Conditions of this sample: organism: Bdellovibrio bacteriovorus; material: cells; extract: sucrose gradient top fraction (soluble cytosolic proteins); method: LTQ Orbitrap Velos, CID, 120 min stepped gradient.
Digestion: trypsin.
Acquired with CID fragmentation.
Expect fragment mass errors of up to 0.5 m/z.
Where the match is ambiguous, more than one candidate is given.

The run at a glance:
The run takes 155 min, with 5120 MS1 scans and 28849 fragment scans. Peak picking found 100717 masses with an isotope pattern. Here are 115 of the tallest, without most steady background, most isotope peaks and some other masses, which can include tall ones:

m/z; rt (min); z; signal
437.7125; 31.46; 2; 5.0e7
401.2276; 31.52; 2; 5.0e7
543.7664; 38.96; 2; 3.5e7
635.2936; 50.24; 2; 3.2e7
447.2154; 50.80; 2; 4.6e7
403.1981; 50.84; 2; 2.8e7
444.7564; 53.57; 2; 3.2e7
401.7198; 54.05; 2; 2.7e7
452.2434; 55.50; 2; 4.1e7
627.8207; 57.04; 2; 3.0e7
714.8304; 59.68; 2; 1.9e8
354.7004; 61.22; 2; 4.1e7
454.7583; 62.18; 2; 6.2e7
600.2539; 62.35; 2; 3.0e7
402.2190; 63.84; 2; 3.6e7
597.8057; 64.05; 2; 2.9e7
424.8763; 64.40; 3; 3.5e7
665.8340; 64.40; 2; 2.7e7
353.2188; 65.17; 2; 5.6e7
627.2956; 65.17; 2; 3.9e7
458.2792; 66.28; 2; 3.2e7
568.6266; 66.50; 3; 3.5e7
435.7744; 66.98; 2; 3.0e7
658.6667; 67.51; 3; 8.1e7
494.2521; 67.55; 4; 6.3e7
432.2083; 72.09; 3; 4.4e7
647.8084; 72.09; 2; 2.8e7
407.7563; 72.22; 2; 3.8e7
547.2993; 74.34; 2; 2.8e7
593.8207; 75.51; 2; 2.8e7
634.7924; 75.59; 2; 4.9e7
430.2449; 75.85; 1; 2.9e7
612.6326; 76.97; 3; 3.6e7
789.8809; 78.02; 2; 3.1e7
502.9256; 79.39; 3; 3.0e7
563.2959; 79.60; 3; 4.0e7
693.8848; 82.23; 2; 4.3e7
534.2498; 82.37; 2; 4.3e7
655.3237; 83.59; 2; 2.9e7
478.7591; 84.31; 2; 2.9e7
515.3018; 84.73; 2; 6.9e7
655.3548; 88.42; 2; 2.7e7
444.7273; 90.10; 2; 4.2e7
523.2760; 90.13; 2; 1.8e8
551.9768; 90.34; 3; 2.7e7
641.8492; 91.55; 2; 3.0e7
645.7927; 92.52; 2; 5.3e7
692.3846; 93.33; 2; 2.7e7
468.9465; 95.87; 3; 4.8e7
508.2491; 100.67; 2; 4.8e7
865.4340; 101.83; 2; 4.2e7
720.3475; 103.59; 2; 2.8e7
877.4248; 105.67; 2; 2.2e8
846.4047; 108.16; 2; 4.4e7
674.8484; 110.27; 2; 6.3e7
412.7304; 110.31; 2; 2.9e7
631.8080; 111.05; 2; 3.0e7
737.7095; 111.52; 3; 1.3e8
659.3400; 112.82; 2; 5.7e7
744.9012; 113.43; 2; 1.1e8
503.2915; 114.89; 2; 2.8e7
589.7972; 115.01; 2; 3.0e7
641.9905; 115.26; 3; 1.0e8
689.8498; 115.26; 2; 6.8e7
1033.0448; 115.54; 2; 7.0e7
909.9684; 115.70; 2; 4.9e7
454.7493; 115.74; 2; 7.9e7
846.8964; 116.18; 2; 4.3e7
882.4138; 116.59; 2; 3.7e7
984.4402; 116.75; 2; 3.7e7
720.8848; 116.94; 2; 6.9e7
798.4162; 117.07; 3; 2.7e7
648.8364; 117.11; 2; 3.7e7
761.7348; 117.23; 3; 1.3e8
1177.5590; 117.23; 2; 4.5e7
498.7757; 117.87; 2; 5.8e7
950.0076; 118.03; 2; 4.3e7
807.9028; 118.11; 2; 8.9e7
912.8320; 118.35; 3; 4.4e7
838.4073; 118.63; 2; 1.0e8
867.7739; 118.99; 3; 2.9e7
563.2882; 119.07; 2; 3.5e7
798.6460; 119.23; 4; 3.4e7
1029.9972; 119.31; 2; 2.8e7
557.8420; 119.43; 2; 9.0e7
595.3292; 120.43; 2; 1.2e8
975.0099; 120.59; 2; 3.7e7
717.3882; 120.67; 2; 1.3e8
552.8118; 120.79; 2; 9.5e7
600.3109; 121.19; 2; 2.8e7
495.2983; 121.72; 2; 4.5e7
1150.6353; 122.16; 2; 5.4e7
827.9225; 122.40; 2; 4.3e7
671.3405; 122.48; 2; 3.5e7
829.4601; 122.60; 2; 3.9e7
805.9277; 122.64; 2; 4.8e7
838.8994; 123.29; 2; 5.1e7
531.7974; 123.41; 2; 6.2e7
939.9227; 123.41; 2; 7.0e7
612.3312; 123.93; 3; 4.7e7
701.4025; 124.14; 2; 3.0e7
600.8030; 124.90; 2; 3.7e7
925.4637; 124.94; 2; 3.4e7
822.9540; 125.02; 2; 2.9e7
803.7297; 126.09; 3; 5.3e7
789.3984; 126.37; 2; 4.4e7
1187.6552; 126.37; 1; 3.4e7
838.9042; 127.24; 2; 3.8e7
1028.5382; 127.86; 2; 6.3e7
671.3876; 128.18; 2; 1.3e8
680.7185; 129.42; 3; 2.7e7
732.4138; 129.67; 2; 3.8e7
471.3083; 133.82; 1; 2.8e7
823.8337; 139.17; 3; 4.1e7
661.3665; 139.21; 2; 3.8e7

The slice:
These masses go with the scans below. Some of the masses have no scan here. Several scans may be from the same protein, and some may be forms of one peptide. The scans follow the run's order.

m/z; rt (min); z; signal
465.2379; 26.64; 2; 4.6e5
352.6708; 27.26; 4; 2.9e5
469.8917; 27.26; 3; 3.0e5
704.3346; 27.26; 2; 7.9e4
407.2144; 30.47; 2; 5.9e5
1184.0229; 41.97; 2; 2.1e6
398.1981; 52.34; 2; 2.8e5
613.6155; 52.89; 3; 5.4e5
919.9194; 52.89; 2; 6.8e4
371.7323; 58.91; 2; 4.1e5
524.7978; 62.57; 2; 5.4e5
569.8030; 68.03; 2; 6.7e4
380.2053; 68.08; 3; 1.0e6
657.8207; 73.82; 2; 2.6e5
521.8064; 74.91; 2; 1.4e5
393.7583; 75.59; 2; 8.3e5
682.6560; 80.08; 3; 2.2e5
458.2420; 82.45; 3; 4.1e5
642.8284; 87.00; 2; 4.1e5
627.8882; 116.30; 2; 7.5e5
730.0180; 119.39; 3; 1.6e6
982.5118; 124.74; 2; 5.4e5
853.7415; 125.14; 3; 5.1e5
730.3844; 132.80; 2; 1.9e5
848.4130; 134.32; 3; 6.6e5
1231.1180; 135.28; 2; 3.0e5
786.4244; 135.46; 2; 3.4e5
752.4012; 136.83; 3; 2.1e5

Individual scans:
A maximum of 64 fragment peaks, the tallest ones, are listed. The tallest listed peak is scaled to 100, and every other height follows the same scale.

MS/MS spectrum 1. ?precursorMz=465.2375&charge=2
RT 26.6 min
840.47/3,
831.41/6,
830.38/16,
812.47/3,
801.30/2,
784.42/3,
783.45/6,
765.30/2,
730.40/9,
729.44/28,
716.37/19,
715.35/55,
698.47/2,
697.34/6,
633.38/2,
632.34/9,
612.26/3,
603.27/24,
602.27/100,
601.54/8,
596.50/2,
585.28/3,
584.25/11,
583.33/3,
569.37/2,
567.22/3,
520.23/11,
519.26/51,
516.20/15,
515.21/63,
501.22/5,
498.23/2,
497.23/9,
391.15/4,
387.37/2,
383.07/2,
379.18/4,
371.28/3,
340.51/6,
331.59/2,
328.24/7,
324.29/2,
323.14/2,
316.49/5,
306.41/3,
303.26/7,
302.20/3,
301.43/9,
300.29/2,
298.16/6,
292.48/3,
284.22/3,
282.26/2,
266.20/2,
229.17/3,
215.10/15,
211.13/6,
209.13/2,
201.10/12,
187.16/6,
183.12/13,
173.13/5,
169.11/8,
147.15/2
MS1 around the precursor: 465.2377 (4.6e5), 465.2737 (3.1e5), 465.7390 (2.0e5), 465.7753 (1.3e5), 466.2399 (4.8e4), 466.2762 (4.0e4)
Suggested sequence: VDLSGSSHK
Confidence: secure
Source protein: Uncharacterized protein (Bd2680, Q6MJT8)
Interpreted peaks:
mz,ion
602.27,y_6
515.21,y_5
715.35,y_7
603.27,y_6 iso1
716.37,y_7 iso1
830.38,y_8
215.10,b_2
516.20,y_5 iso1
584.25,y_6-H2O
497.23,y_5-H2O
328.24,b_3
831.41,y_8 iso1
783.45,b_8
697.34,y_7-H2O
187.16,a_2
371.28,y_3
784.42,b_8 iso1
284.22,y_2
812.47,y_8-H2O
765.30,b_8-H2O
266.20,y_2-H2O
147.15,y_1
698.47,y_7-H2O iso1

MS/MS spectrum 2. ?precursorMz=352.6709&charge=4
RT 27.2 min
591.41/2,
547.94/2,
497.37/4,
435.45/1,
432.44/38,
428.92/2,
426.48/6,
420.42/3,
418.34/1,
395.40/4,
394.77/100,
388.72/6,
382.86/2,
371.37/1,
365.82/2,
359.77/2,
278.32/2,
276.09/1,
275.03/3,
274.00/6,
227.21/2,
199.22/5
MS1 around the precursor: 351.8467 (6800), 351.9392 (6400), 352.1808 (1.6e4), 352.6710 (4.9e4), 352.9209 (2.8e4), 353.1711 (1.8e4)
Suggested sequence: IISTHDADHNER
Confidence: secure
Source protein: Uncharacterized protein (Bd2680, Q6MJT8)
Interpreted peaks:
mz,ion
394.77,y_10^3
432.44,y_11^3
199.22,a_2
497.37,y_8^2
428.92,y_7^2
591.41,y_10^2
227.21,b_2

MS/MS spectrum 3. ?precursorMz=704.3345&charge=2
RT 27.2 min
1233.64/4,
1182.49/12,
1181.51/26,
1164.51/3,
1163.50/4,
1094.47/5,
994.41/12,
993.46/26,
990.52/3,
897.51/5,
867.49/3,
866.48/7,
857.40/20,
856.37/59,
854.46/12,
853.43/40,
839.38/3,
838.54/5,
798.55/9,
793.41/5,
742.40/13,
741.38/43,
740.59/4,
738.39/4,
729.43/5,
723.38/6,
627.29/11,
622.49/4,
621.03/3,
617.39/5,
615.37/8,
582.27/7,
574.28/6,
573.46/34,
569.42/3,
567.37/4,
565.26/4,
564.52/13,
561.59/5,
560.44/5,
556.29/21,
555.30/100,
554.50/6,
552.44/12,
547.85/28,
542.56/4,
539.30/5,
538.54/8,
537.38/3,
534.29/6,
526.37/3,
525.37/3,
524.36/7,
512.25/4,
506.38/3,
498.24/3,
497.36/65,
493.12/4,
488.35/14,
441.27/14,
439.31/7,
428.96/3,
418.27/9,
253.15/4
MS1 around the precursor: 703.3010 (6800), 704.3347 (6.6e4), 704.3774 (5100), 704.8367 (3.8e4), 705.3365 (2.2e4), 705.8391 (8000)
Suggested sequence: IISTHDADHNER
Confidence: secure
Source protein: Uncharacterized protein (Bd2680, Q6MJT8)
Interpreted peaks:
mz,ion
555.30,y_4
497.36,y_8^2
856.37,y_7
741.38,y_6
853.43,b_8
547.85,y_9^2
993.46,y_8
1181.51,y_10
556.29,y_4 iso1
857.40,y_7 iso1
488.35,y_8-H2O^2
742.40,y_6 iso1
1182.49,y_10 iso1
854.46,b_8 iso1
994.41,y_8 iso1
552.44,b_5
418.27,y_3
524.36,a_5
534.29,b_5-H2O
723.38,y_6-H2O
1094.47,y_9
1163.50,y_10-H2O
1233.64,b_11
738.39,b_7
537.38,y_4-H2O
990.52,b_9

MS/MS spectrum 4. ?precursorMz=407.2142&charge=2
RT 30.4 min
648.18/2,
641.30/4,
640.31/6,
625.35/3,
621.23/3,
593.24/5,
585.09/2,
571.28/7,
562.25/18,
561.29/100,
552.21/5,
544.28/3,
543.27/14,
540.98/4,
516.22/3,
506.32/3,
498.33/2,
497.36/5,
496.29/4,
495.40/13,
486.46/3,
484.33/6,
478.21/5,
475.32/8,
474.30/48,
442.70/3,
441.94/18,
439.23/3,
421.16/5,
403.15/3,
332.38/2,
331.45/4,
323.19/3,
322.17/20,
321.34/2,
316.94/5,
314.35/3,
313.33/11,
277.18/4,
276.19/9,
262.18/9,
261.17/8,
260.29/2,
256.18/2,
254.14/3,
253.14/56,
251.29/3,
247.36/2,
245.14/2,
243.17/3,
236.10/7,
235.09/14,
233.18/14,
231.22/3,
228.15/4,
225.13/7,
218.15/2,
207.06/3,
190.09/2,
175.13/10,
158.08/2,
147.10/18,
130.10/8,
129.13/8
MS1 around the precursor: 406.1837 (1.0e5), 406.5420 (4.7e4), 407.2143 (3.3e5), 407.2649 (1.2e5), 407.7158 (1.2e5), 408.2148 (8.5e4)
Suggested sequence: DHSVLSR
Confidence: favoured
Source protein: Uncharacterized protein (Bd2680, Q6MJT8), if the peptide is right
Interpreted peaks:
mz,ion
561.29,y_5
253.14,b_2
474.30,y_4
322.17,b_3-H2O
562.25,y_5 iso1
235.09,b_2-H2O
543.27,y_5-H2O
175.13,y_1
262.18,y_2
475.32,y_4 iso1
225.13,a_2
552.21,b_5
421.16,b_4-H2O
439.23,b_4
158.08,y_1-NH3
245.14,y_2-NH3

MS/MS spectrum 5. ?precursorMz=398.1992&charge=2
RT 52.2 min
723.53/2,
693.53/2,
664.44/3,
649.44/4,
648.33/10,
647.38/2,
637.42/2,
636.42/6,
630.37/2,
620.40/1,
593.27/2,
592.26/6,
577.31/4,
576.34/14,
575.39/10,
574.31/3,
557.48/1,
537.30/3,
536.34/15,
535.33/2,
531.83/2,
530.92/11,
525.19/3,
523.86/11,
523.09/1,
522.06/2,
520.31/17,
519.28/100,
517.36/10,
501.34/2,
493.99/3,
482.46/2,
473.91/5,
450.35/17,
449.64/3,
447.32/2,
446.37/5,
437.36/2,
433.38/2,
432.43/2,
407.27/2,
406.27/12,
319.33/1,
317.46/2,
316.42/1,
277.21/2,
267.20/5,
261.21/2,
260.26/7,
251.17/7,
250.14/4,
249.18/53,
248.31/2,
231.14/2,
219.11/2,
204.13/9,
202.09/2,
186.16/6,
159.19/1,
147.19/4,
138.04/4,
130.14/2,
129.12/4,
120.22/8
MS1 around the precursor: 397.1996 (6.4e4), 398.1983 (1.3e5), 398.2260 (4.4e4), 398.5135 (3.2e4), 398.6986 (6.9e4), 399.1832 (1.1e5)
Suggested sequence: FEISDGK
Confidence: secure
Source protein: Uncharacterized protein (Bd2680, Q6MJT8)
Interpreted peaks:
mz,ion
519.28,y_5
249.18,a_2
520.31,y_5 iso1
406.27,y_4
648.33,y_6
204.13,y_2
592.26,b_5
186.16,y_2-H2O
129.12,y_1-H2O
147.19,y_1
574.31,b_5-H2O
630.37,y_6-H2O
407.27,y_4 iso1
593.27,b_5 iso1

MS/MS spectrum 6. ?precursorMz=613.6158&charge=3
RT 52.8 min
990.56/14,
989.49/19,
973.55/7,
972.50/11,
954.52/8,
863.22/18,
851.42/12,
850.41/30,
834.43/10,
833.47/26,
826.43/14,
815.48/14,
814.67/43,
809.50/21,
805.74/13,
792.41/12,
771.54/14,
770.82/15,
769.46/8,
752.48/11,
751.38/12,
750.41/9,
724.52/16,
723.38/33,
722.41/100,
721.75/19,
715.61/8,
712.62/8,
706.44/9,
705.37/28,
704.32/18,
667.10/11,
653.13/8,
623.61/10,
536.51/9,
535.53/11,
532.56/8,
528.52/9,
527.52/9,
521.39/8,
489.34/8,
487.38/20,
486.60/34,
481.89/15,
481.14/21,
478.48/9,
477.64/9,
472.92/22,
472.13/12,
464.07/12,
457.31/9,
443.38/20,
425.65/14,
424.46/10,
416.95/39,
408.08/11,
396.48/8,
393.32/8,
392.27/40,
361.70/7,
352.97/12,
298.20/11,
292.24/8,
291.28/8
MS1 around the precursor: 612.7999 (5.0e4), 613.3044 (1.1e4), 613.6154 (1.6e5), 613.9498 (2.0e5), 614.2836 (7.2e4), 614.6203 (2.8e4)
Suggested sequence: NPSVHSFGYQQSDTSGK
Confidence: secure
Source protein: Uncharacterized protein (Bd2680, Q6MJT8)
Interpreted peaks:
mz,ion
722.41,y_7
814.67,y_15^2
392.27,y_4
416.95,y_8-H2O^2
723.38,y_7 iso1
850.41,y_8
705.37,y_7-NH3
721.75,y_13^2
989.49,b_9
704.32,y_7-H2O
863.22,y_16^2
770.82,y_14^2
425.65,y_8^2
990.56,b_9 iso1
826.43,b_8
851.42,y_8 iso1
751.38,b_7-H2O
667.10,b_12^2
623.61,b_11^2
706.44,y_7-NH3 iso1
291.28,y_3
653.13,y_12^2
393.32,y_4 iso1
715.61,b_13-H2O^2
769.46,b_7
489.34,y_5-H2O
361.70,y_7^2

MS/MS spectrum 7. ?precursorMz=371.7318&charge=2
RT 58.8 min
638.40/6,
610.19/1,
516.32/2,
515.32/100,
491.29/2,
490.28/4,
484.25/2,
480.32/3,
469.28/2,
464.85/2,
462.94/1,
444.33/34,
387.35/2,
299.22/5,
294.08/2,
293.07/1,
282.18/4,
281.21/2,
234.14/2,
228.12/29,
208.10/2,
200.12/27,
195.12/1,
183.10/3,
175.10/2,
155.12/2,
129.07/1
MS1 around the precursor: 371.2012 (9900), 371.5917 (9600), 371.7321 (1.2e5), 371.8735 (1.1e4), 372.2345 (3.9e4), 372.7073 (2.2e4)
Suggested sequence: NLAGIVR
Confidence: secure
Source protein: Uncharacterized protein (Bd2680, Q6MJT8)
Interpreted peaks:
mz,ion
515.32,y_5
444.33,y_4
228.12,b_2
200.12,a_2
299.22,b_3
282.18,b_3-NH3
516.32,y_5 iso1
281.21,b_3-H2O
175.10,y_1
469.28,b_5

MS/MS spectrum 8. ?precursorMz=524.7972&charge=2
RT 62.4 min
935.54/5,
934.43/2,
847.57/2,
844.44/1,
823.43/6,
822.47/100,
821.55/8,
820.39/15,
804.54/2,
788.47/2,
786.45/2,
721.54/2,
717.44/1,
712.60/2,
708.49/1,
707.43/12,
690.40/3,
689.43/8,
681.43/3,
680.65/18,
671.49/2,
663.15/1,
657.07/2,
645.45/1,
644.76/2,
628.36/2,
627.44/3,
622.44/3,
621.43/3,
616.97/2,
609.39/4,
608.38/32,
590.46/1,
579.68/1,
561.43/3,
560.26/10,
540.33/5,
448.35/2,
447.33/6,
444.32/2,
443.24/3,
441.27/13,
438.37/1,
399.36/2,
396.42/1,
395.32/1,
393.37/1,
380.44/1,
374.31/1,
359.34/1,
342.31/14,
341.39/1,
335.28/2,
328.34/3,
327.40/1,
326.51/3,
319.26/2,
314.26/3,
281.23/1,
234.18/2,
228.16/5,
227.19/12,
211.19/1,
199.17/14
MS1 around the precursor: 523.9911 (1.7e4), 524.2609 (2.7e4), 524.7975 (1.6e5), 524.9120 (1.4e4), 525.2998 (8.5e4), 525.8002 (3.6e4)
Suggested sequence: IIDVVSSTSK
Confidence: secure
Source protein: Uncharacterized protein (Bd2680, Q6MJT8)
Interpreted peaks:
mz,ion
822.47,y_8
608.38,y_6
199.17,a_2
342.31,b_3
441.27,b_4
227.19,b_2
707.43,y_7
689.43,y_7-H2O
823.43,y_8 iso1
935.54,y_9
540.33,b_5
314.26,a_3
627.44,b_6
628.36,b_6 iso1
708.49,y_7 iso1

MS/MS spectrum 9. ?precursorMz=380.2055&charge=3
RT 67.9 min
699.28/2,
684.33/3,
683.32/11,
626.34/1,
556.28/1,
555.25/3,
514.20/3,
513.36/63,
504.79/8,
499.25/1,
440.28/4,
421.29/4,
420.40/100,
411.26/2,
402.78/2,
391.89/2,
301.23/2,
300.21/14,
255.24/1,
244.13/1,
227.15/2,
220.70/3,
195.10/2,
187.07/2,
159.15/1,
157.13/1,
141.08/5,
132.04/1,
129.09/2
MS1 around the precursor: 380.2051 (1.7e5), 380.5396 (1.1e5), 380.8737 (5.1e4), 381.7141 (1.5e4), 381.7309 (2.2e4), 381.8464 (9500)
Suggested sequence: IWGVGADVGHK
Confidence: secure
Source protein: Uncharacterized protein (Bd2680, Q6MJT8)
Interpreted peaks:
mz,ion
420.40,y_9^2
513.36,y_10^2 or b_5
300.21,b_2
683.32,y_7
440.28,y_4
555.25,y_5
684.33,y_7 iso1
220.70,y_4^2
129.09,y_1-H2O
626.34,y_6
556.28,y_5 iso1

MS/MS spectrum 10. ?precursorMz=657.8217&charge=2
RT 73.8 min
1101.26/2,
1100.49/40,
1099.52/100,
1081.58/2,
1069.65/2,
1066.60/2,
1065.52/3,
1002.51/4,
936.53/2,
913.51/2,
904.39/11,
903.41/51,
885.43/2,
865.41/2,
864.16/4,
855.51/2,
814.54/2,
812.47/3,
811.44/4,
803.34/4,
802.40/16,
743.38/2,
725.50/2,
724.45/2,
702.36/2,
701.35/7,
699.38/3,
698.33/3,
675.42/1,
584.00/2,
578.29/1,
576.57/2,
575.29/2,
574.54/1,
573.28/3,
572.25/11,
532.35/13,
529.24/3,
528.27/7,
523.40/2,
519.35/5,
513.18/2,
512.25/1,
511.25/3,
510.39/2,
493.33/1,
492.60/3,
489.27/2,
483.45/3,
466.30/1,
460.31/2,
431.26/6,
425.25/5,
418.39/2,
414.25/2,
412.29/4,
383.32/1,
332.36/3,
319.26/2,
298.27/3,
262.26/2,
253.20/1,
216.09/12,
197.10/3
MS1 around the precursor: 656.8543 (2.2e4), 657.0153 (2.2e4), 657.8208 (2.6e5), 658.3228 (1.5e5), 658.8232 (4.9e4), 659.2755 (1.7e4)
Suggested sequence: SQPVTTEFYSR
Confidence: secure
Source protein: Uncharacterized protein (Bd2680, Q6MJT8)
Interpreted peaks:
mz,ion
1099.52,y_9
903.41,y_7
1100.49,y_9 iso1
802.40,y_6
216.09,b_2
904.39,y_7 iso1
572.25,y_4
701.35,y_5
425.25,y_3
1002.51,y_8
803.34,y_6 iso1
412.29,b_4
573.28,y_4 iso1
513.18,b_5
885.43,y_7-H2O
743.38,b_7
702.36,y_5 iso1

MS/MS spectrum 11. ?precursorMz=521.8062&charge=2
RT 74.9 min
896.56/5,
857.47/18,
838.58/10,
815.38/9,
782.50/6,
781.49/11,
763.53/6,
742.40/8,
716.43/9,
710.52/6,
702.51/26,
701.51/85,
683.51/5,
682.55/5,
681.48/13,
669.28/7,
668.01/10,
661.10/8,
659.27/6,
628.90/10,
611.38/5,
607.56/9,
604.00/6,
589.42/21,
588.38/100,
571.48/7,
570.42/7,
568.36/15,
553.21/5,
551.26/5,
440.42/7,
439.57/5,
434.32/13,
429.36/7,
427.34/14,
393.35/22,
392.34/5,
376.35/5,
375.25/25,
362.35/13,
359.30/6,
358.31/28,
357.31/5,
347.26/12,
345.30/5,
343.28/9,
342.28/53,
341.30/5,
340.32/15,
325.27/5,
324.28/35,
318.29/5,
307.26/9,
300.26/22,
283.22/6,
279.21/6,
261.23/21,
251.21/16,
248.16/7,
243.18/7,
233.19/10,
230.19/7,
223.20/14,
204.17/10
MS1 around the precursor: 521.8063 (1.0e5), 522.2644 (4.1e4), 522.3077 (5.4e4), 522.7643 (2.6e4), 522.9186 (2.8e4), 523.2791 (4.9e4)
Suggested sequence: GFHILLNTK
Confidence: secure
Source protein: Uncharacterized protein (Bd2680, Q6MJT8)
Interpreted peaks:
mz,ion
588.38,y_5
701.51,y_6
342.28,b_3
324.28,b_3-H2O
702.51,y_6 iso1
589.42,y_5 iso1
568.36,b_5
427.34,a_4
681.48,b_6
362.35,y_3
838.58,y_7
248.16,y_2
570.42,y_5-H2O
230.19,y_2-H2O
682.55,b_6 iso1
896.56,b_8
345.30,y_3-NH3

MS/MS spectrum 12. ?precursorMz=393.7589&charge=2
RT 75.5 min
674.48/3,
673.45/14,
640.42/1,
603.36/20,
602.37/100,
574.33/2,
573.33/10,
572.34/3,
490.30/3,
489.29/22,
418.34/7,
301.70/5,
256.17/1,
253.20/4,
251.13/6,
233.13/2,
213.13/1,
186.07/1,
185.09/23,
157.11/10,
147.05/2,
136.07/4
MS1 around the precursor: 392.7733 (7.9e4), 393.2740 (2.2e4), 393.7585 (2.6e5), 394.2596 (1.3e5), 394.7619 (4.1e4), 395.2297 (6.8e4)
Suggested sequence: LALASALK
Confidence: probable
Source protein: Uncharacterized protein (Bd2680, Q6MJT8)
Interpreted peaks:
mz,ion
602.37,y_6
185.09,b_2
489.29,y_5
603.36,y_6 iso1
673.45,y_7
157.11,a_2
418.34,y_4
301.70,y_6^2
490.30,y_5 iso1
674.48,y_7 iso1
147.05,y_1
640.42,b_7

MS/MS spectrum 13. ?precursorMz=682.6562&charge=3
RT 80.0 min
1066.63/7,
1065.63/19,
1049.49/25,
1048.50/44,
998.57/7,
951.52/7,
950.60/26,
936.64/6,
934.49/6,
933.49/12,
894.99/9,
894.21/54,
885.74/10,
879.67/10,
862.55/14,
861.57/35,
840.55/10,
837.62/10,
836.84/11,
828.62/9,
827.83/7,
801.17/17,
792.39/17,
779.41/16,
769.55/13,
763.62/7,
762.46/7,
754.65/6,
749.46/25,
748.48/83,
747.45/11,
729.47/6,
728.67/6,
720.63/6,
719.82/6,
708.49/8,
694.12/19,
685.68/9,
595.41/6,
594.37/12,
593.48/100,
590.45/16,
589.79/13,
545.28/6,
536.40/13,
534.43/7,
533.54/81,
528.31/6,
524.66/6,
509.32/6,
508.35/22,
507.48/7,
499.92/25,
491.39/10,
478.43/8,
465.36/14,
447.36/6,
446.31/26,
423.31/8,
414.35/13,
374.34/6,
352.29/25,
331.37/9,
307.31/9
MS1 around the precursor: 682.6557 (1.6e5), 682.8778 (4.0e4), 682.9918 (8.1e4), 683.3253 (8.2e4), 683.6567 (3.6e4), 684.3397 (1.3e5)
Suggested sequence: RSSDVDSWDHLASSENIK
Confidence: secure
Source protein: Uncharacterized protein (Bd2680, Q6MJT8)
Interpreted peaks:
mz,ion
593.48,b_10^2
748.48,y_7
894.21,b_16^2
1048.50,b_9
861.57,y_8
950.60,b_17^2
446.31,b_4
499.92,y_9^2
1049.49,b_9 iso1
749.46,y_7 iso1
694.12,y_12^2
801.17,y_14^2
590.45,y_5
862.55,y_8 iso1
933.49,b_8
836.84,b_15^2
747.45,b_7
998.57,y_9
447.36,b_4 iso1
936.64,y_17-H2O^2
374.34,y_3
545.28,b_5
528.31,b_5-NH3
934.49,b_8 iso1

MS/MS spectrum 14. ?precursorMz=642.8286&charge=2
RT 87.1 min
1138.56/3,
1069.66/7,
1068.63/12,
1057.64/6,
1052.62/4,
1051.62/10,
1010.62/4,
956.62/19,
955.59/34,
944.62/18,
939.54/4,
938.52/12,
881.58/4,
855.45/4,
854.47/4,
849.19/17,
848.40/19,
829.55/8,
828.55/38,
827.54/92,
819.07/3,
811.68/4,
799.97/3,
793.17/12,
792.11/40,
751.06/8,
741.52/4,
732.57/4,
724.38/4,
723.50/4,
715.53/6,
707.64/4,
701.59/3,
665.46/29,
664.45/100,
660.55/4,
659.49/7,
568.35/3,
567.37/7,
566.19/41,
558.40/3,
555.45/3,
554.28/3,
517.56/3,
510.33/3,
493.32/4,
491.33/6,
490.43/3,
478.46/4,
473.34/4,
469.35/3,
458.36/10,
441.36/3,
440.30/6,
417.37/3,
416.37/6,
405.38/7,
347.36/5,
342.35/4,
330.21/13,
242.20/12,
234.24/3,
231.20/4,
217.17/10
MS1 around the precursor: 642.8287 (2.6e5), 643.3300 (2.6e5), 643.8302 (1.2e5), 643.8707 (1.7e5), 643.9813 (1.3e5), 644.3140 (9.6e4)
Suggested sequence: SEIQYPGYLSK
Confidence: secure
Source protein: Uncharacterized protein (Bd2680, Q6MJT8)
Interpreted peaks:
mz,ion
664.45,y_6
827.54,y_7
828.55,y_7 iso1
955.59,y_8
665.46,y_6 iso1
956.62,y_8 iso1
330.21,b_3
1068.63,y_9
938.52,b_8
1051.62,b_9
458.36,b_4
217.17,b_2
1069.66,y_9 iso1
440.30,b_4-H2O
347.36,y_3
939.54,b_8 iso1
493.32,y_4-NH3
478.46,y_8^2
1052.62,b_9 iso1
1138.56,b_10
510.33,y_4
234.24,y_2

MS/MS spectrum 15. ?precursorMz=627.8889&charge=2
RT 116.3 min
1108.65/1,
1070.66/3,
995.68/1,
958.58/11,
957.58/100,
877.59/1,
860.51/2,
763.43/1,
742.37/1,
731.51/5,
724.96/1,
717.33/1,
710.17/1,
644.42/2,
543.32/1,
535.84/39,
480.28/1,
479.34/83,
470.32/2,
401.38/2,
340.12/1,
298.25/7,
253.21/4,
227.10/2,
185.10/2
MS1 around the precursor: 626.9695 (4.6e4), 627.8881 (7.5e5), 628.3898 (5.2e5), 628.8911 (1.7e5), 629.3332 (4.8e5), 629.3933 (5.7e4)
Suggested sequence: LAIPESTGLLIK
Confidence: secure
Source protein: Uncharacterized protein (Bd2680, Q6MJT8)
Interpreted peaks:
mz,ion
957.58,y_9
479.34,y_9^2
535.84,y_10^2
958.58,y_9 iso1
298.25,b_3
731.51,y_7
1070.66,y_10
860.51,y_8
185.10,b_2
1108.65,b_11

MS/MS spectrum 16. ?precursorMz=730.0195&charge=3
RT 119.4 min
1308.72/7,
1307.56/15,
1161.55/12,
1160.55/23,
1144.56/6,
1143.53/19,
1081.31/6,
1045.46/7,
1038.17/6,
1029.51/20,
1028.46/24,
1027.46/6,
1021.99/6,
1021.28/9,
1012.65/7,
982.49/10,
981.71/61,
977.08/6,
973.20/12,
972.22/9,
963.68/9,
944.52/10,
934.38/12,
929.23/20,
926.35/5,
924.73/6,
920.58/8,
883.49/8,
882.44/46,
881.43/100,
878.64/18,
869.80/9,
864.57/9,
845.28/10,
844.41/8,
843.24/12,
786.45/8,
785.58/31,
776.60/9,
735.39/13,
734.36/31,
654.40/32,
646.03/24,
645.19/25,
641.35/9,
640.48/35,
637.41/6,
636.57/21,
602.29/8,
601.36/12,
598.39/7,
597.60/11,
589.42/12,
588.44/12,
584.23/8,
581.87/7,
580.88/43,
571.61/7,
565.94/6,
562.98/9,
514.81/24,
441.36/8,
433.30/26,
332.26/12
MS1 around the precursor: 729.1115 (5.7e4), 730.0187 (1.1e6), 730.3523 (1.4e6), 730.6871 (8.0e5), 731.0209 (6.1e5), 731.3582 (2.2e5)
Suggested sequence: LLNYHTTTTDFFDWTNAK
Confidence: secure
Source protein: Uncharacterized protein (Bd2680, Q6MJT8)
Interpreted peaks:
mz,ion
881.43,y_7
981.71,y_16^2
882.44,y_7 iso1
580.88,b_10^2
654.40,b_11^2
734.36,y_6
785.58,b_13^2
433.30,y_4
1028.46,y_8
1160.55,b_10
1029.51,y_8 iso1
929.23,b_15^2
1143.53,y_9
878.64,b_14^2
1307.56,b_11
735.39,y_6 iso1
601.36,y_5-H2O
1161.55,b_10 iso1
332.26,y_3
843.24,y_14^2
944.52,b_8
776.60,b_13-H2O^2
441.36,y_7^2
1045.46,b_9
1308.72,b_11 iso1
1012.65,b_17-H2O^2
1144.56,y_9 iso1
1027.46,b_9-H2O
977.08,b_16-H2O^2
1038.17,y_17^2

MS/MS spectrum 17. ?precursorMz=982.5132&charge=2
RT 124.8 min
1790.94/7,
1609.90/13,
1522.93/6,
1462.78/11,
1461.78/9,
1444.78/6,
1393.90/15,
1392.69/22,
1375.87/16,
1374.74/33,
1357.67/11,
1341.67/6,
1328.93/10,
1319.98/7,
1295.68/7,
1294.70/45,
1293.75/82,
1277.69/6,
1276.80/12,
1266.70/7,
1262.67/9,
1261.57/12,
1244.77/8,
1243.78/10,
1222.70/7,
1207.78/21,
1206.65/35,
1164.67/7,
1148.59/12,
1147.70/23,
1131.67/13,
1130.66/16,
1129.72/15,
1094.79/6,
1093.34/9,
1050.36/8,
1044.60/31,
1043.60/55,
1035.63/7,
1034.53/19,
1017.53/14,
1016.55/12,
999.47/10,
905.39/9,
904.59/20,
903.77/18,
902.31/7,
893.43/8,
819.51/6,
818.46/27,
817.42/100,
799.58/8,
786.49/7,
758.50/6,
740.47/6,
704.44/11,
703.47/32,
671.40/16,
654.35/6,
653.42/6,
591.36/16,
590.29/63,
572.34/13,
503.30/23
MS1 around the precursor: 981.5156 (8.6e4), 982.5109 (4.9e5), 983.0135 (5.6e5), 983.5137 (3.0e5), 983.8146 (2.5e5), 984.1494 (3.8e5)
Suggested sequence: LNQSEVSYLLNLSEQAR
Confidence: secure
Source protein: Uncharacterized protein (Bd2680, Q6MJT8)
Interpreted peaks:
mz,ion
817.42,y_7
1293.75,y_11
590.29,y_5
1043.60,y_9
1294.70,y_11 iso1
1206.65,y_10
1374.74,b_12
703.47,y_6
1044.60,y_9 iso1
818.46,y_7 iso1
503.30,y_4
1147.70,b_10
1392.69,y_12
1207.78,y_10 iso1
1034.53,b_9
671.40,b_6
1375.87,b_12 iso1
591.36,y_5 iso1
1130.66,b_10-NH3
1017.53,b_9-NH3
1131.67,b_10-NH3 iso1
572.34,b_5 or y_5-H2O
1261.57,b_11
1016.55,b_9-H2O
1148.59,b_10 iso1
704.44,y_6 iso1
1357.67,b_12-NH3
1262.67,b_11 iso1
1461.78,b_13
893.43,a_8
1035.63,b_9 iso1
740.47,b_7-H2O
758.50,b_7
654.35,b_6-NH3
653.42,b_6-H2O
1444.78,b_13-NH3

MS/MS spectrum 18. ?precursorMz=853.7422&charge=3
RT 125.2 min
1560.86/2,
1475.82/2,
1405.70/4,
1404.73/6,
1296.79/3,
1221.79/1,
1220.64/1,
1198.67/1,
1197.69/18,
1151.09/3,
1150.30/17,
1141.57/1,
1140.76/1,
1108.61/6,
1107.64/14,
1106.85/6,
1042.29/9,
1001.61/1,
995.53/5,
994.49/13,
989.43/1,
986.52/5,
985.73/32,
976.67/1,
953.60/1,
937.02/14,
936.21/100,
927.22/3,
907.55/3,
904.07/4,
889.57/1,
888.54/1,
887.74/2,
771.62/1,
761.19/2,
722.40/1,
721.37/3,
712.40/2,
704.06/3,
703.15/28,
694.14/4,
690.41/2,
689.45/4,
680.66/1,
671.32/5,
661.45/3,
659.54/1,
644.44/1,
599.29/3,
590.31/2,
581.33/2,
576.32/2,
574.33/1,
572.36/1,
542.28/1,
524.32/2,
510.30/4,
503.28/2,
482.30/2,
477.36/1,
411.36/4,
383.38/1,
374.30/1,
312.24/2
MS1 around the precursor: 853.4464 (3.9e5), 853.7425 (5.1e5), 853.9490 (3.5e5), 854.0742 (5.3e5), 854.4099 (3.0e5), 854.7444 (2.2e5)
Suggested sequence: IFSELVPSM(ox)SEYLDDSIFGTHR
Confidence: probable
Source protein: Uncharacterized protein (Bd2680, Q6MJT8)
Interpreted peaks:
mz,ion
936.21,y_16^2
985.73,y_17^2
1150.30,y_20^2
1107.64,b_10
1042.29,y_18^2
1108.61,b_10 iso1
1106.85,y_19^2
671.32,b_6-H2O
689.45,b_6
599.29,y_5-H2O
661.45,a_6
712.40,y_6-H2O
690.41,b_6 iso1

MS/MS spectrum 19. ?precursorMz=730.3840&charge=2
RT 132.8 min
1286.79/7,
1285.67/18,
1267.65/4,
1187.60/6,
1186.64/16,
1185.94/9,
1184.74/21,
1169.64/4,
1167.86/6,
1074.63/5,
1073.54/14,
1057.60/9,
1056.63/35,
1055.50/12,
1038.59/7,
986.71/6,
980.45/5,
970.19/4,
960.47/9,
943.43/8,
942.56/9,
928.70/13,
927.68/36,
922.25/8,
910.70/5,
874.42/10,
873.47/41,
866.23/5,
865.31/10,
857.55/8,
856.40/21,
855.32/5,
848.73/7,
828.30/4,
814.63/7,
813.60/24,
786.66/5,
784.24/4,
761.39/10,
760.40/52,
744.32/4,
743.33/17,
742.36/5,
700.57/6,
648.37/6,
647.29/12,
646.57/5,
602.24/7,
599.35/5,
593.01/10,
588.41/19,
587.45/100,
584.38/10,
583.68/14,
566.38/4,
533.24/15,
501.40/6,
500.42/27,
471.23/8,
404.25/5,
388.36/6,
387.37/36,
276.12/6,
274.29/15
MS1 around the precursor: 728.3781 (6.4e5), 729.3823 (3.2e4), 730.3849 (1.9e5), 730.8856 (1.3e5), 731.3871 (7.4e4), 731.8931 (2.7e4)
Suggested sequence: DC(cam)QENILSLLVR
Confidence: secure
Source protein: Uncharacterized protein (Bd2680, Q6MJT8)
Interpreted peaks:
mz,ion
587.45,y_5
760.40,b_6
873.47,b_7
927.68,y_8
387.37,y_3
1056.63,y_9
500.42,y_4
813.60,y_7
856.40,b_7-NH3
1184.74,y_10
588.41,y_5 iso1
1285.67,b_11
743.33,b_6-NH3
1186.64,b_10
533.24,b_4
274.29,y_2
1073.54,b_9
928.70,y_8 iso1
1055.50,b_9-H2O
647.29,b_5
593.01,y_10^2
761.39,b_6 iso1
874.42,b_7 iso1
1057.60,y_9 iso1
942.56,b_8-H2O
960.47,b_8
857.55,b_7-NH3 iso1
1286.79,b_11 iso1
814.63,y_7 iso1
276.12,b_2
1187.60,b_10 iso1
388.36,y_3 iso1
501.40,y_4 iso1
700.57,y_6
648.37,b_5 iso1
742.36,b_6-H2O
1074.63,b_9 iso1
404.25,b_3
910.70,y_8-NH3
1169.64,b_10-NH3
1267.65,b_11-H2O
744.32,b_6-NH3 iso1

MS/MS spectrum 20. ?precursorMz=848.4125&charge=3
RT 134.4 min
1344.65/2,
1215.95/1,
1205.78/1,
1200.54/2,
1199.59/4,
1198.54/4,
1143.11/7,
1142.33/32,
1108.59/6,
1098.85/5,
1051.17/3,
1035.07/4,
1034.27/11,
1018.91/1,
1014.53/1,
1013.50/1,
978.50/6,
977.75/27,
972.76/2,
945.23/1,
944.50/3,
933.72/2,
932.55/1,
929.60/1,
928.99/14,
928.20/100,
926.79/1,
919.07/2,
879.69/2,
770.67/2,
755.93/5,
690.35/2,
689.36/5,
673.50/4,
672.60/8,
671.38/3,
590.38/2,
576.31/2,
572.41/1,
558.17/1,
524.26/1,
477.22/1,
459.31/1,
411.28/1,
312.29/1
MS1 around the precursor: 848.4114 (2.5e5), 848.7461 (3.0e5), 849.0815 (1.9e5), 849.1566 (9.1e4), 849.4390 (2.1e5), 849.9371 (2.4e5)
Against scan 18, the neutral mass is about 15.99 Da lighter. The peaks in common include scan 18's b_6. Moved by the same mass, divided by the ion's charge: that scan's y_16^2 to 928.20, y_17^2 to 977.75, y_18^2 to 1034.27, y_19^2 to 1098.85, y_20^2 to 1142.33.
Suggested sequence: IFSELVPSMSEYLDDSIFGTHR
Confidence: secure
Source protein: Uncharacterized protein (Bd2680, Q6MJT8)
Interpreted peaks:
mz,ion
928.20,y_16^2
1142.33,y_20^2
977.75,y_17^2
1034.27,y_18^2
689.36,b_6
1098.85,y_19^2
671.38,b_6-H2O
879.69,y_15^2
690.35,b_6 iso1

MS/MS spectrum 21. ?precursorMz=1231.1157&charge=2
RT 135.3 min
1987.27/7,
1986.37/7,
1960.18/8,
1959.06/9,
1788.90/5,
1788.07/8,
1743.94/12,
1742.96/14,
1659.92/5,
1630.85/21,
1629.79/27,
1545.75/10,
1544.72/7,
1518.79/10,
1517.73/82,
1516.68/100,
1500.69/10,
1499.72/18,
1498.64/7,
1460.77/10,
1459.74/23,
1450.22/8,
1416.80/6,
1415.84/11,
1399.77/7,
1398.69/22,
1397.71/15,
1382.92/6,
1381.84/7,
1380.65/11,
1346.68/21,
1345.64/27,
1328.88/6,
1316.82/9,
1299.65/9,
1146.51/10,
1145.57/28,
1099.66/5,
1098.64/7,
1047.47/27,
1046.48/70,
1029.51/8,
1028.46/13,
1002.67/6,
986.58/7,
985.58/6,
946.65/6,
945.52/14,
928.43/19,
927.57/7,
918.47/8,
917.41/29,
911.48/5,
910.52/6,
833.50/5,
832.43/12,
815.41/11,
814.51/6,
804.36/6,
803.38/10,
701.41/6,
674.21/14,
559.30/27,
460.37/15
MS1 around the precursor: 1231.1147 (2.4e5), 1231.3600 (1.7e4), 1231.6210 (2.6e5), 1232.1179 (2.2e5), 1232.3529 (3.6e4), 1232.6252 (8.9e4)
Suggested sequence: NEFLSQLLGNLSVENEDVGVER
Confidence: secure
Source protein: Uncharacterized protein (Bd2680, Q6MJT8)
Interpreted peaks:
mz,ion
1516.68,y_14
1517.73,y_14 iso1
1046.48,y_9
917.41,y_8
1145.57,y_10
1345.64,y_12
1629.79,y_15
1047.47,y_9 iso1
559.30,y_5
1459.74,y_13
1398.69,b_13-NH3
1346.68,y_12 iso1
1630.85,y_15 iso1
928.43,b_8-NH3
1499.72,y_14-NH3
460.37,y_4
1397.71,b_13-H2O
674.21,y_6
945.52,b_8
1742.96,y_16
1028.46,y_9-H2O
832.43,b_7
1743.94,y_16 iso1
1415.84,b_13
815.41,b_7-NH3
1460.77,y_13 iso1
1500.69,y_14-NH3 iso1
803.38,y_7
1146.51,y_10 iso1
1316.82,b_12
1299.65,b_12-NH3
1029.51,y_9-H2O iso1
918.47,y_8 iso1
1399.77,b_13-NH3 iso1
1498.64,y_14-H2O
1098.64,b_10-H2O
1544.72,b_14
927.57,b_8-H2O
1416.80,b_13 iso1
985.58,b_9-NH3
946.65,b_8 iso1
701.41,b_6-H2O
1002.67,b_9
814.51,b_7-H2O
833.50,b_7 iso1

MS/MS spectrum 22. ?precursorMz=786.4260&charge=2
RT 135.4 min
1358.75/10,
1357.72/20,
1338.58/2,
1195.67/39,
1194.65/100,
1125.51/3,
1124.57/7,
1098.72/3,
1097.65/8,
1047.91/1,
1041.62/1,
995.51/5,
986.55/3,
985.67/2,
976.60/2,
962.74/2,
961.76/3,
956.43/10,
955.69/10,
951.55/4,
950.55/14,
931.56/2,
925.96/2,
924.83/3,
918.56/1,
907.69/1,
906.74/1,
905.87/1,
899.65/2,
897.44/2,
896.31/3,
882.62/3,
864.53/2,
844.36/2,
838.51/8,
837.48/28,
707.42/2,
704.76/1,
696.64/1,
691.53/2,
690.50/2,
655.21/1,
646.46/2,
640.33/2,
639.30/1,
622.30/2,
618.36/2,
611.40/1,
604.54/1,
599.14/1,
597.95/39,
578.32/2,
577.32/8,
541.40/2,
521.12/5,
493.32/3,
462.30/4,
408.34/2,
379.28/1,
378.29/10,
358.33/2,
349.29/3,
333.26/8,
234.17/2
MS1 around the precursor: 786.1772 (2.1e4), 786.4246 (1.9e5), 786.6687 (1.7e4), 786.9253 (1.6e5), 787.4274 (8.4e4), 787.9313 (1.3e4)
Suggested sequence: TLYPFLFIDIDSK
Confidence: secure
Source protein: Uncharacterized protein (Bd2680, Q6MJT8)
Interpreted peaks:
mz,ion
1194.65,y_10
1195.67,y_10 iso1
597.95,y_10^2
837.48,y_7
1357.72,y_11
950.55,y_8
1358.75,y_11 iso1
378.29,b_3
577.32,y_5
1097.65,y_9
838.51,y_7 iso1
995.51,b_8
951.55,y_8 iso1
462.30,y_4
1098.72,y_9 iso1
882.62,b_7
349.29,y_3
690.50,y_6
234.17,y_2
578.32,y_5 iso1
379.28,b_3 iso1

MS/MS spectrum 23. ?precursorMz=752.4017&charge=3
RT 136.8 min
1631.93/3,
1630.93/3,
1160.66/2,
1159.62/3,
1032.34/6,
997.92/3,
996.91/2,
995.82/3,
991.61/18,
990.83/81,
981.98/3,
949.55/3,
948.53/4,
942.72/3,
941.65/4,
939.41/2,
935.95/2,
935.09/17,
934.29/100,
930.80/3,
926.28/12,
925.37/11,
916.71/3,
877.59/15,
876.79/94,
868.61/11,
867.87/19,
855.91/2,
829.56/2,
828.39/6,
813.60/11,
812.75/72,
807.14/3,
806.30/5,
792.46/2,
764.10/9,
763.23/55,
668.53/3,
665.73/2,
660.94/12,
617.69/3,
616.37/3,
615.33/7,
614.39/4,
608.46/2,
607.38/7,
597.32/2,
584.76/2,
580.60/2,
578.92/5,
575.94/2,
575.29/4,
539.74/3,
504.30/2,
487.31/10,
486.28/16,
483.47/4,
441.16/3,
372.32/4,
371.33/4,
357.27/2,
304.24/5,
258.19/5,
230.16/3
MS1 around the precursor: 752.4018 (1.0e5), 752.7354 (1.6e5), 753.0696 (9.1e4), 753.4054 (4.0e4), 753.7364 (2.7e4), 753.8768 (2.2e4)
Suggested sequence: QFLDQVDLFAIGVSDYLRR
Confidence: secure
Source protein: Uncharacterized protein (Bd2680, Q6MJT8)
Interpreted peaks:
mz,ion
934.29,y_16^2
876.79,y_15^2
990.83,y_17^2
812.75,y_14^2
763.23,y_13^2
867.87,y_15-H2O^2 or y_15-NH3^2
486.28,b_4-H2O
660.94,y_17^3
925.37,y_16-H2O^2 or y_16-NH3^2
615.33,b_5-NH3
607.38,y_4
828.39,b_7-H2O
258.19,b_2-H2O
304.24,y_4^2
614.39,b_5-H2O
575.29,y_10^2
372.32,b_3-NH3
483.47,y_8^2
371.33,b_3-H2O
948.53,y_8-NH3
539.74,y_9^2
1159.62,b_10-H2O
616.37,b_5-NH3 iso1
949.55,y_8-NH3 iso1
504.30,b_4
829.56,b_7-H2O iso1
792.46,y_6-NH3
584.76,y_15^3
1160.66,b_10-H2O iso1
608.46,y_4 iso1

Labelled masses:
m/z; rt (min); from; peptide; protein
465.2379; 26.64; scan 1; VDLSGSSHK; Uncharacterized protein (Q6MJT8)
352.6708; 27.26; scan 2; IISTHDADHNER; Uncharacterized protein (Q6MJT8)
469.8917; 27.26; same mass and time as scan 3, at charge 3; IISTHDADHNER; Uncharacterized protein (Q6MJT8)
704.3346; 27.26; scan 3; IISTHDADHNER; Uncharacterized protein (Q6MJT8)
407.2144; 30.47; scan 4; DHSVLSR (uncertain); Uncharacterized protein (Q6MJT8), if the peptide is right
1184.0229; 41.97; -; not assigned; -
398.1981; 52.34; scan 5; FEISDGK; Uncharacterized protein (Q6MJT8)
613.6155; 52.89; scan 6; NPSVHSFGYQQSDTSGK; Uncharacterized protein (Q6MJT8)
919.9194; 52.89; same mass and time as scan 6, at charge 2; NPSVHSFGYQQSDTSGK; Uncharacterized protein (Q6MJT8)
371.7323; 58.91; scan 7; NLAGIVR; Uncharacterized protein (Q6MJT8)
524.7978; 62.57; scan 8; IIDVVSSTSK; Uncharacterized protein (Q6MJT8)
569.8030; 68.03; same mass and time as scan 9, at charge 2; IWGVGADVGHK; Uncharacterized protein (Q6MJT8)
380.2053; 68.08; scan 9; IWGVGADVGHK; Uncharacterized protein (Q6MJT8)
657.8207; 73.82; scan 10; SQPVTTEFYSR; Uncharacterized protein (Q6MJT8)
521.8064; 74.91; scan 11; GFHILLNTK; Uncharacterized protein (Q6MJT8)
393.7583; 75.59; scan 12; LALASALK; Uncharacterized protein (Q6MJT8)
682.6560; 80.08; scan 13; RSSDVDSWDHLASSENIK; Uncharacterized protein (Q6MJT8)
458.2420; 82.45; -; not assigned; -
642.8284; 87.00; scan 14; SEIQYPGYLSK; Uncharacterized protein (Q6MJT8)
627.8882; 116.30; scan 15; LAIPESTGLLIK; Uncharacterized protein (Q6MJT8)
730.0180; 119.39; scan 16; LLNYHTTTTDFFDWTNAK; Uncharacterized protein (Q6MJT8)
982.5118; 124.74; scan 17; LNQSEVSYLLNLSEQAR; Uncharacterized protein (Q6MJT8)
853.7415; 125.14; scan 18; IFSELVPSM(ox)SEYLDDSIFGTHR; Uncharacterized protein (Q6MJT8)
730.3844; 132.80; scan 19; DC(cam)QENILSLLVR; Uncharacterized protein (Q6MJT8)
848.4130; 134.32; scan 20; IFSELVPSMSEYLDDSIFGTHR; Uncharacterized protein (Q6MJT8)
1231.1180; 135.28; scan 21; NEFLSQLLGNLSVENEDVGVER; Uncharacterized protein (Q6MJT8)
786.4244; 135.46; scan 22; TLYPFLFIDIDSK; Uncharacterized protein (Q6MJT8)
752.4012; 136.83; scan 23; QFLDQVDLFAIGVSDYLRR; Uncharacterized protein (Q6MJT8)

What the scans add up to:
- Scans 1, 2, 3, 5, 6, 7, 8, 9, 10, 11, 12, 13, 14, 15, 16, 17, 18, 19, 20, 21, 22 and 23: 20 peptides of Uncharacterized protein (Bd2680, Q6MJT8). These scans cover residues 21-37, 55-67, 103-111, 135-156, 194-233, 270-289, 348-376, 382-430, 473-489, 548-557, 799-810, 830-838 and 863-880 of its 1572 residues. Scan 4 may belong here too.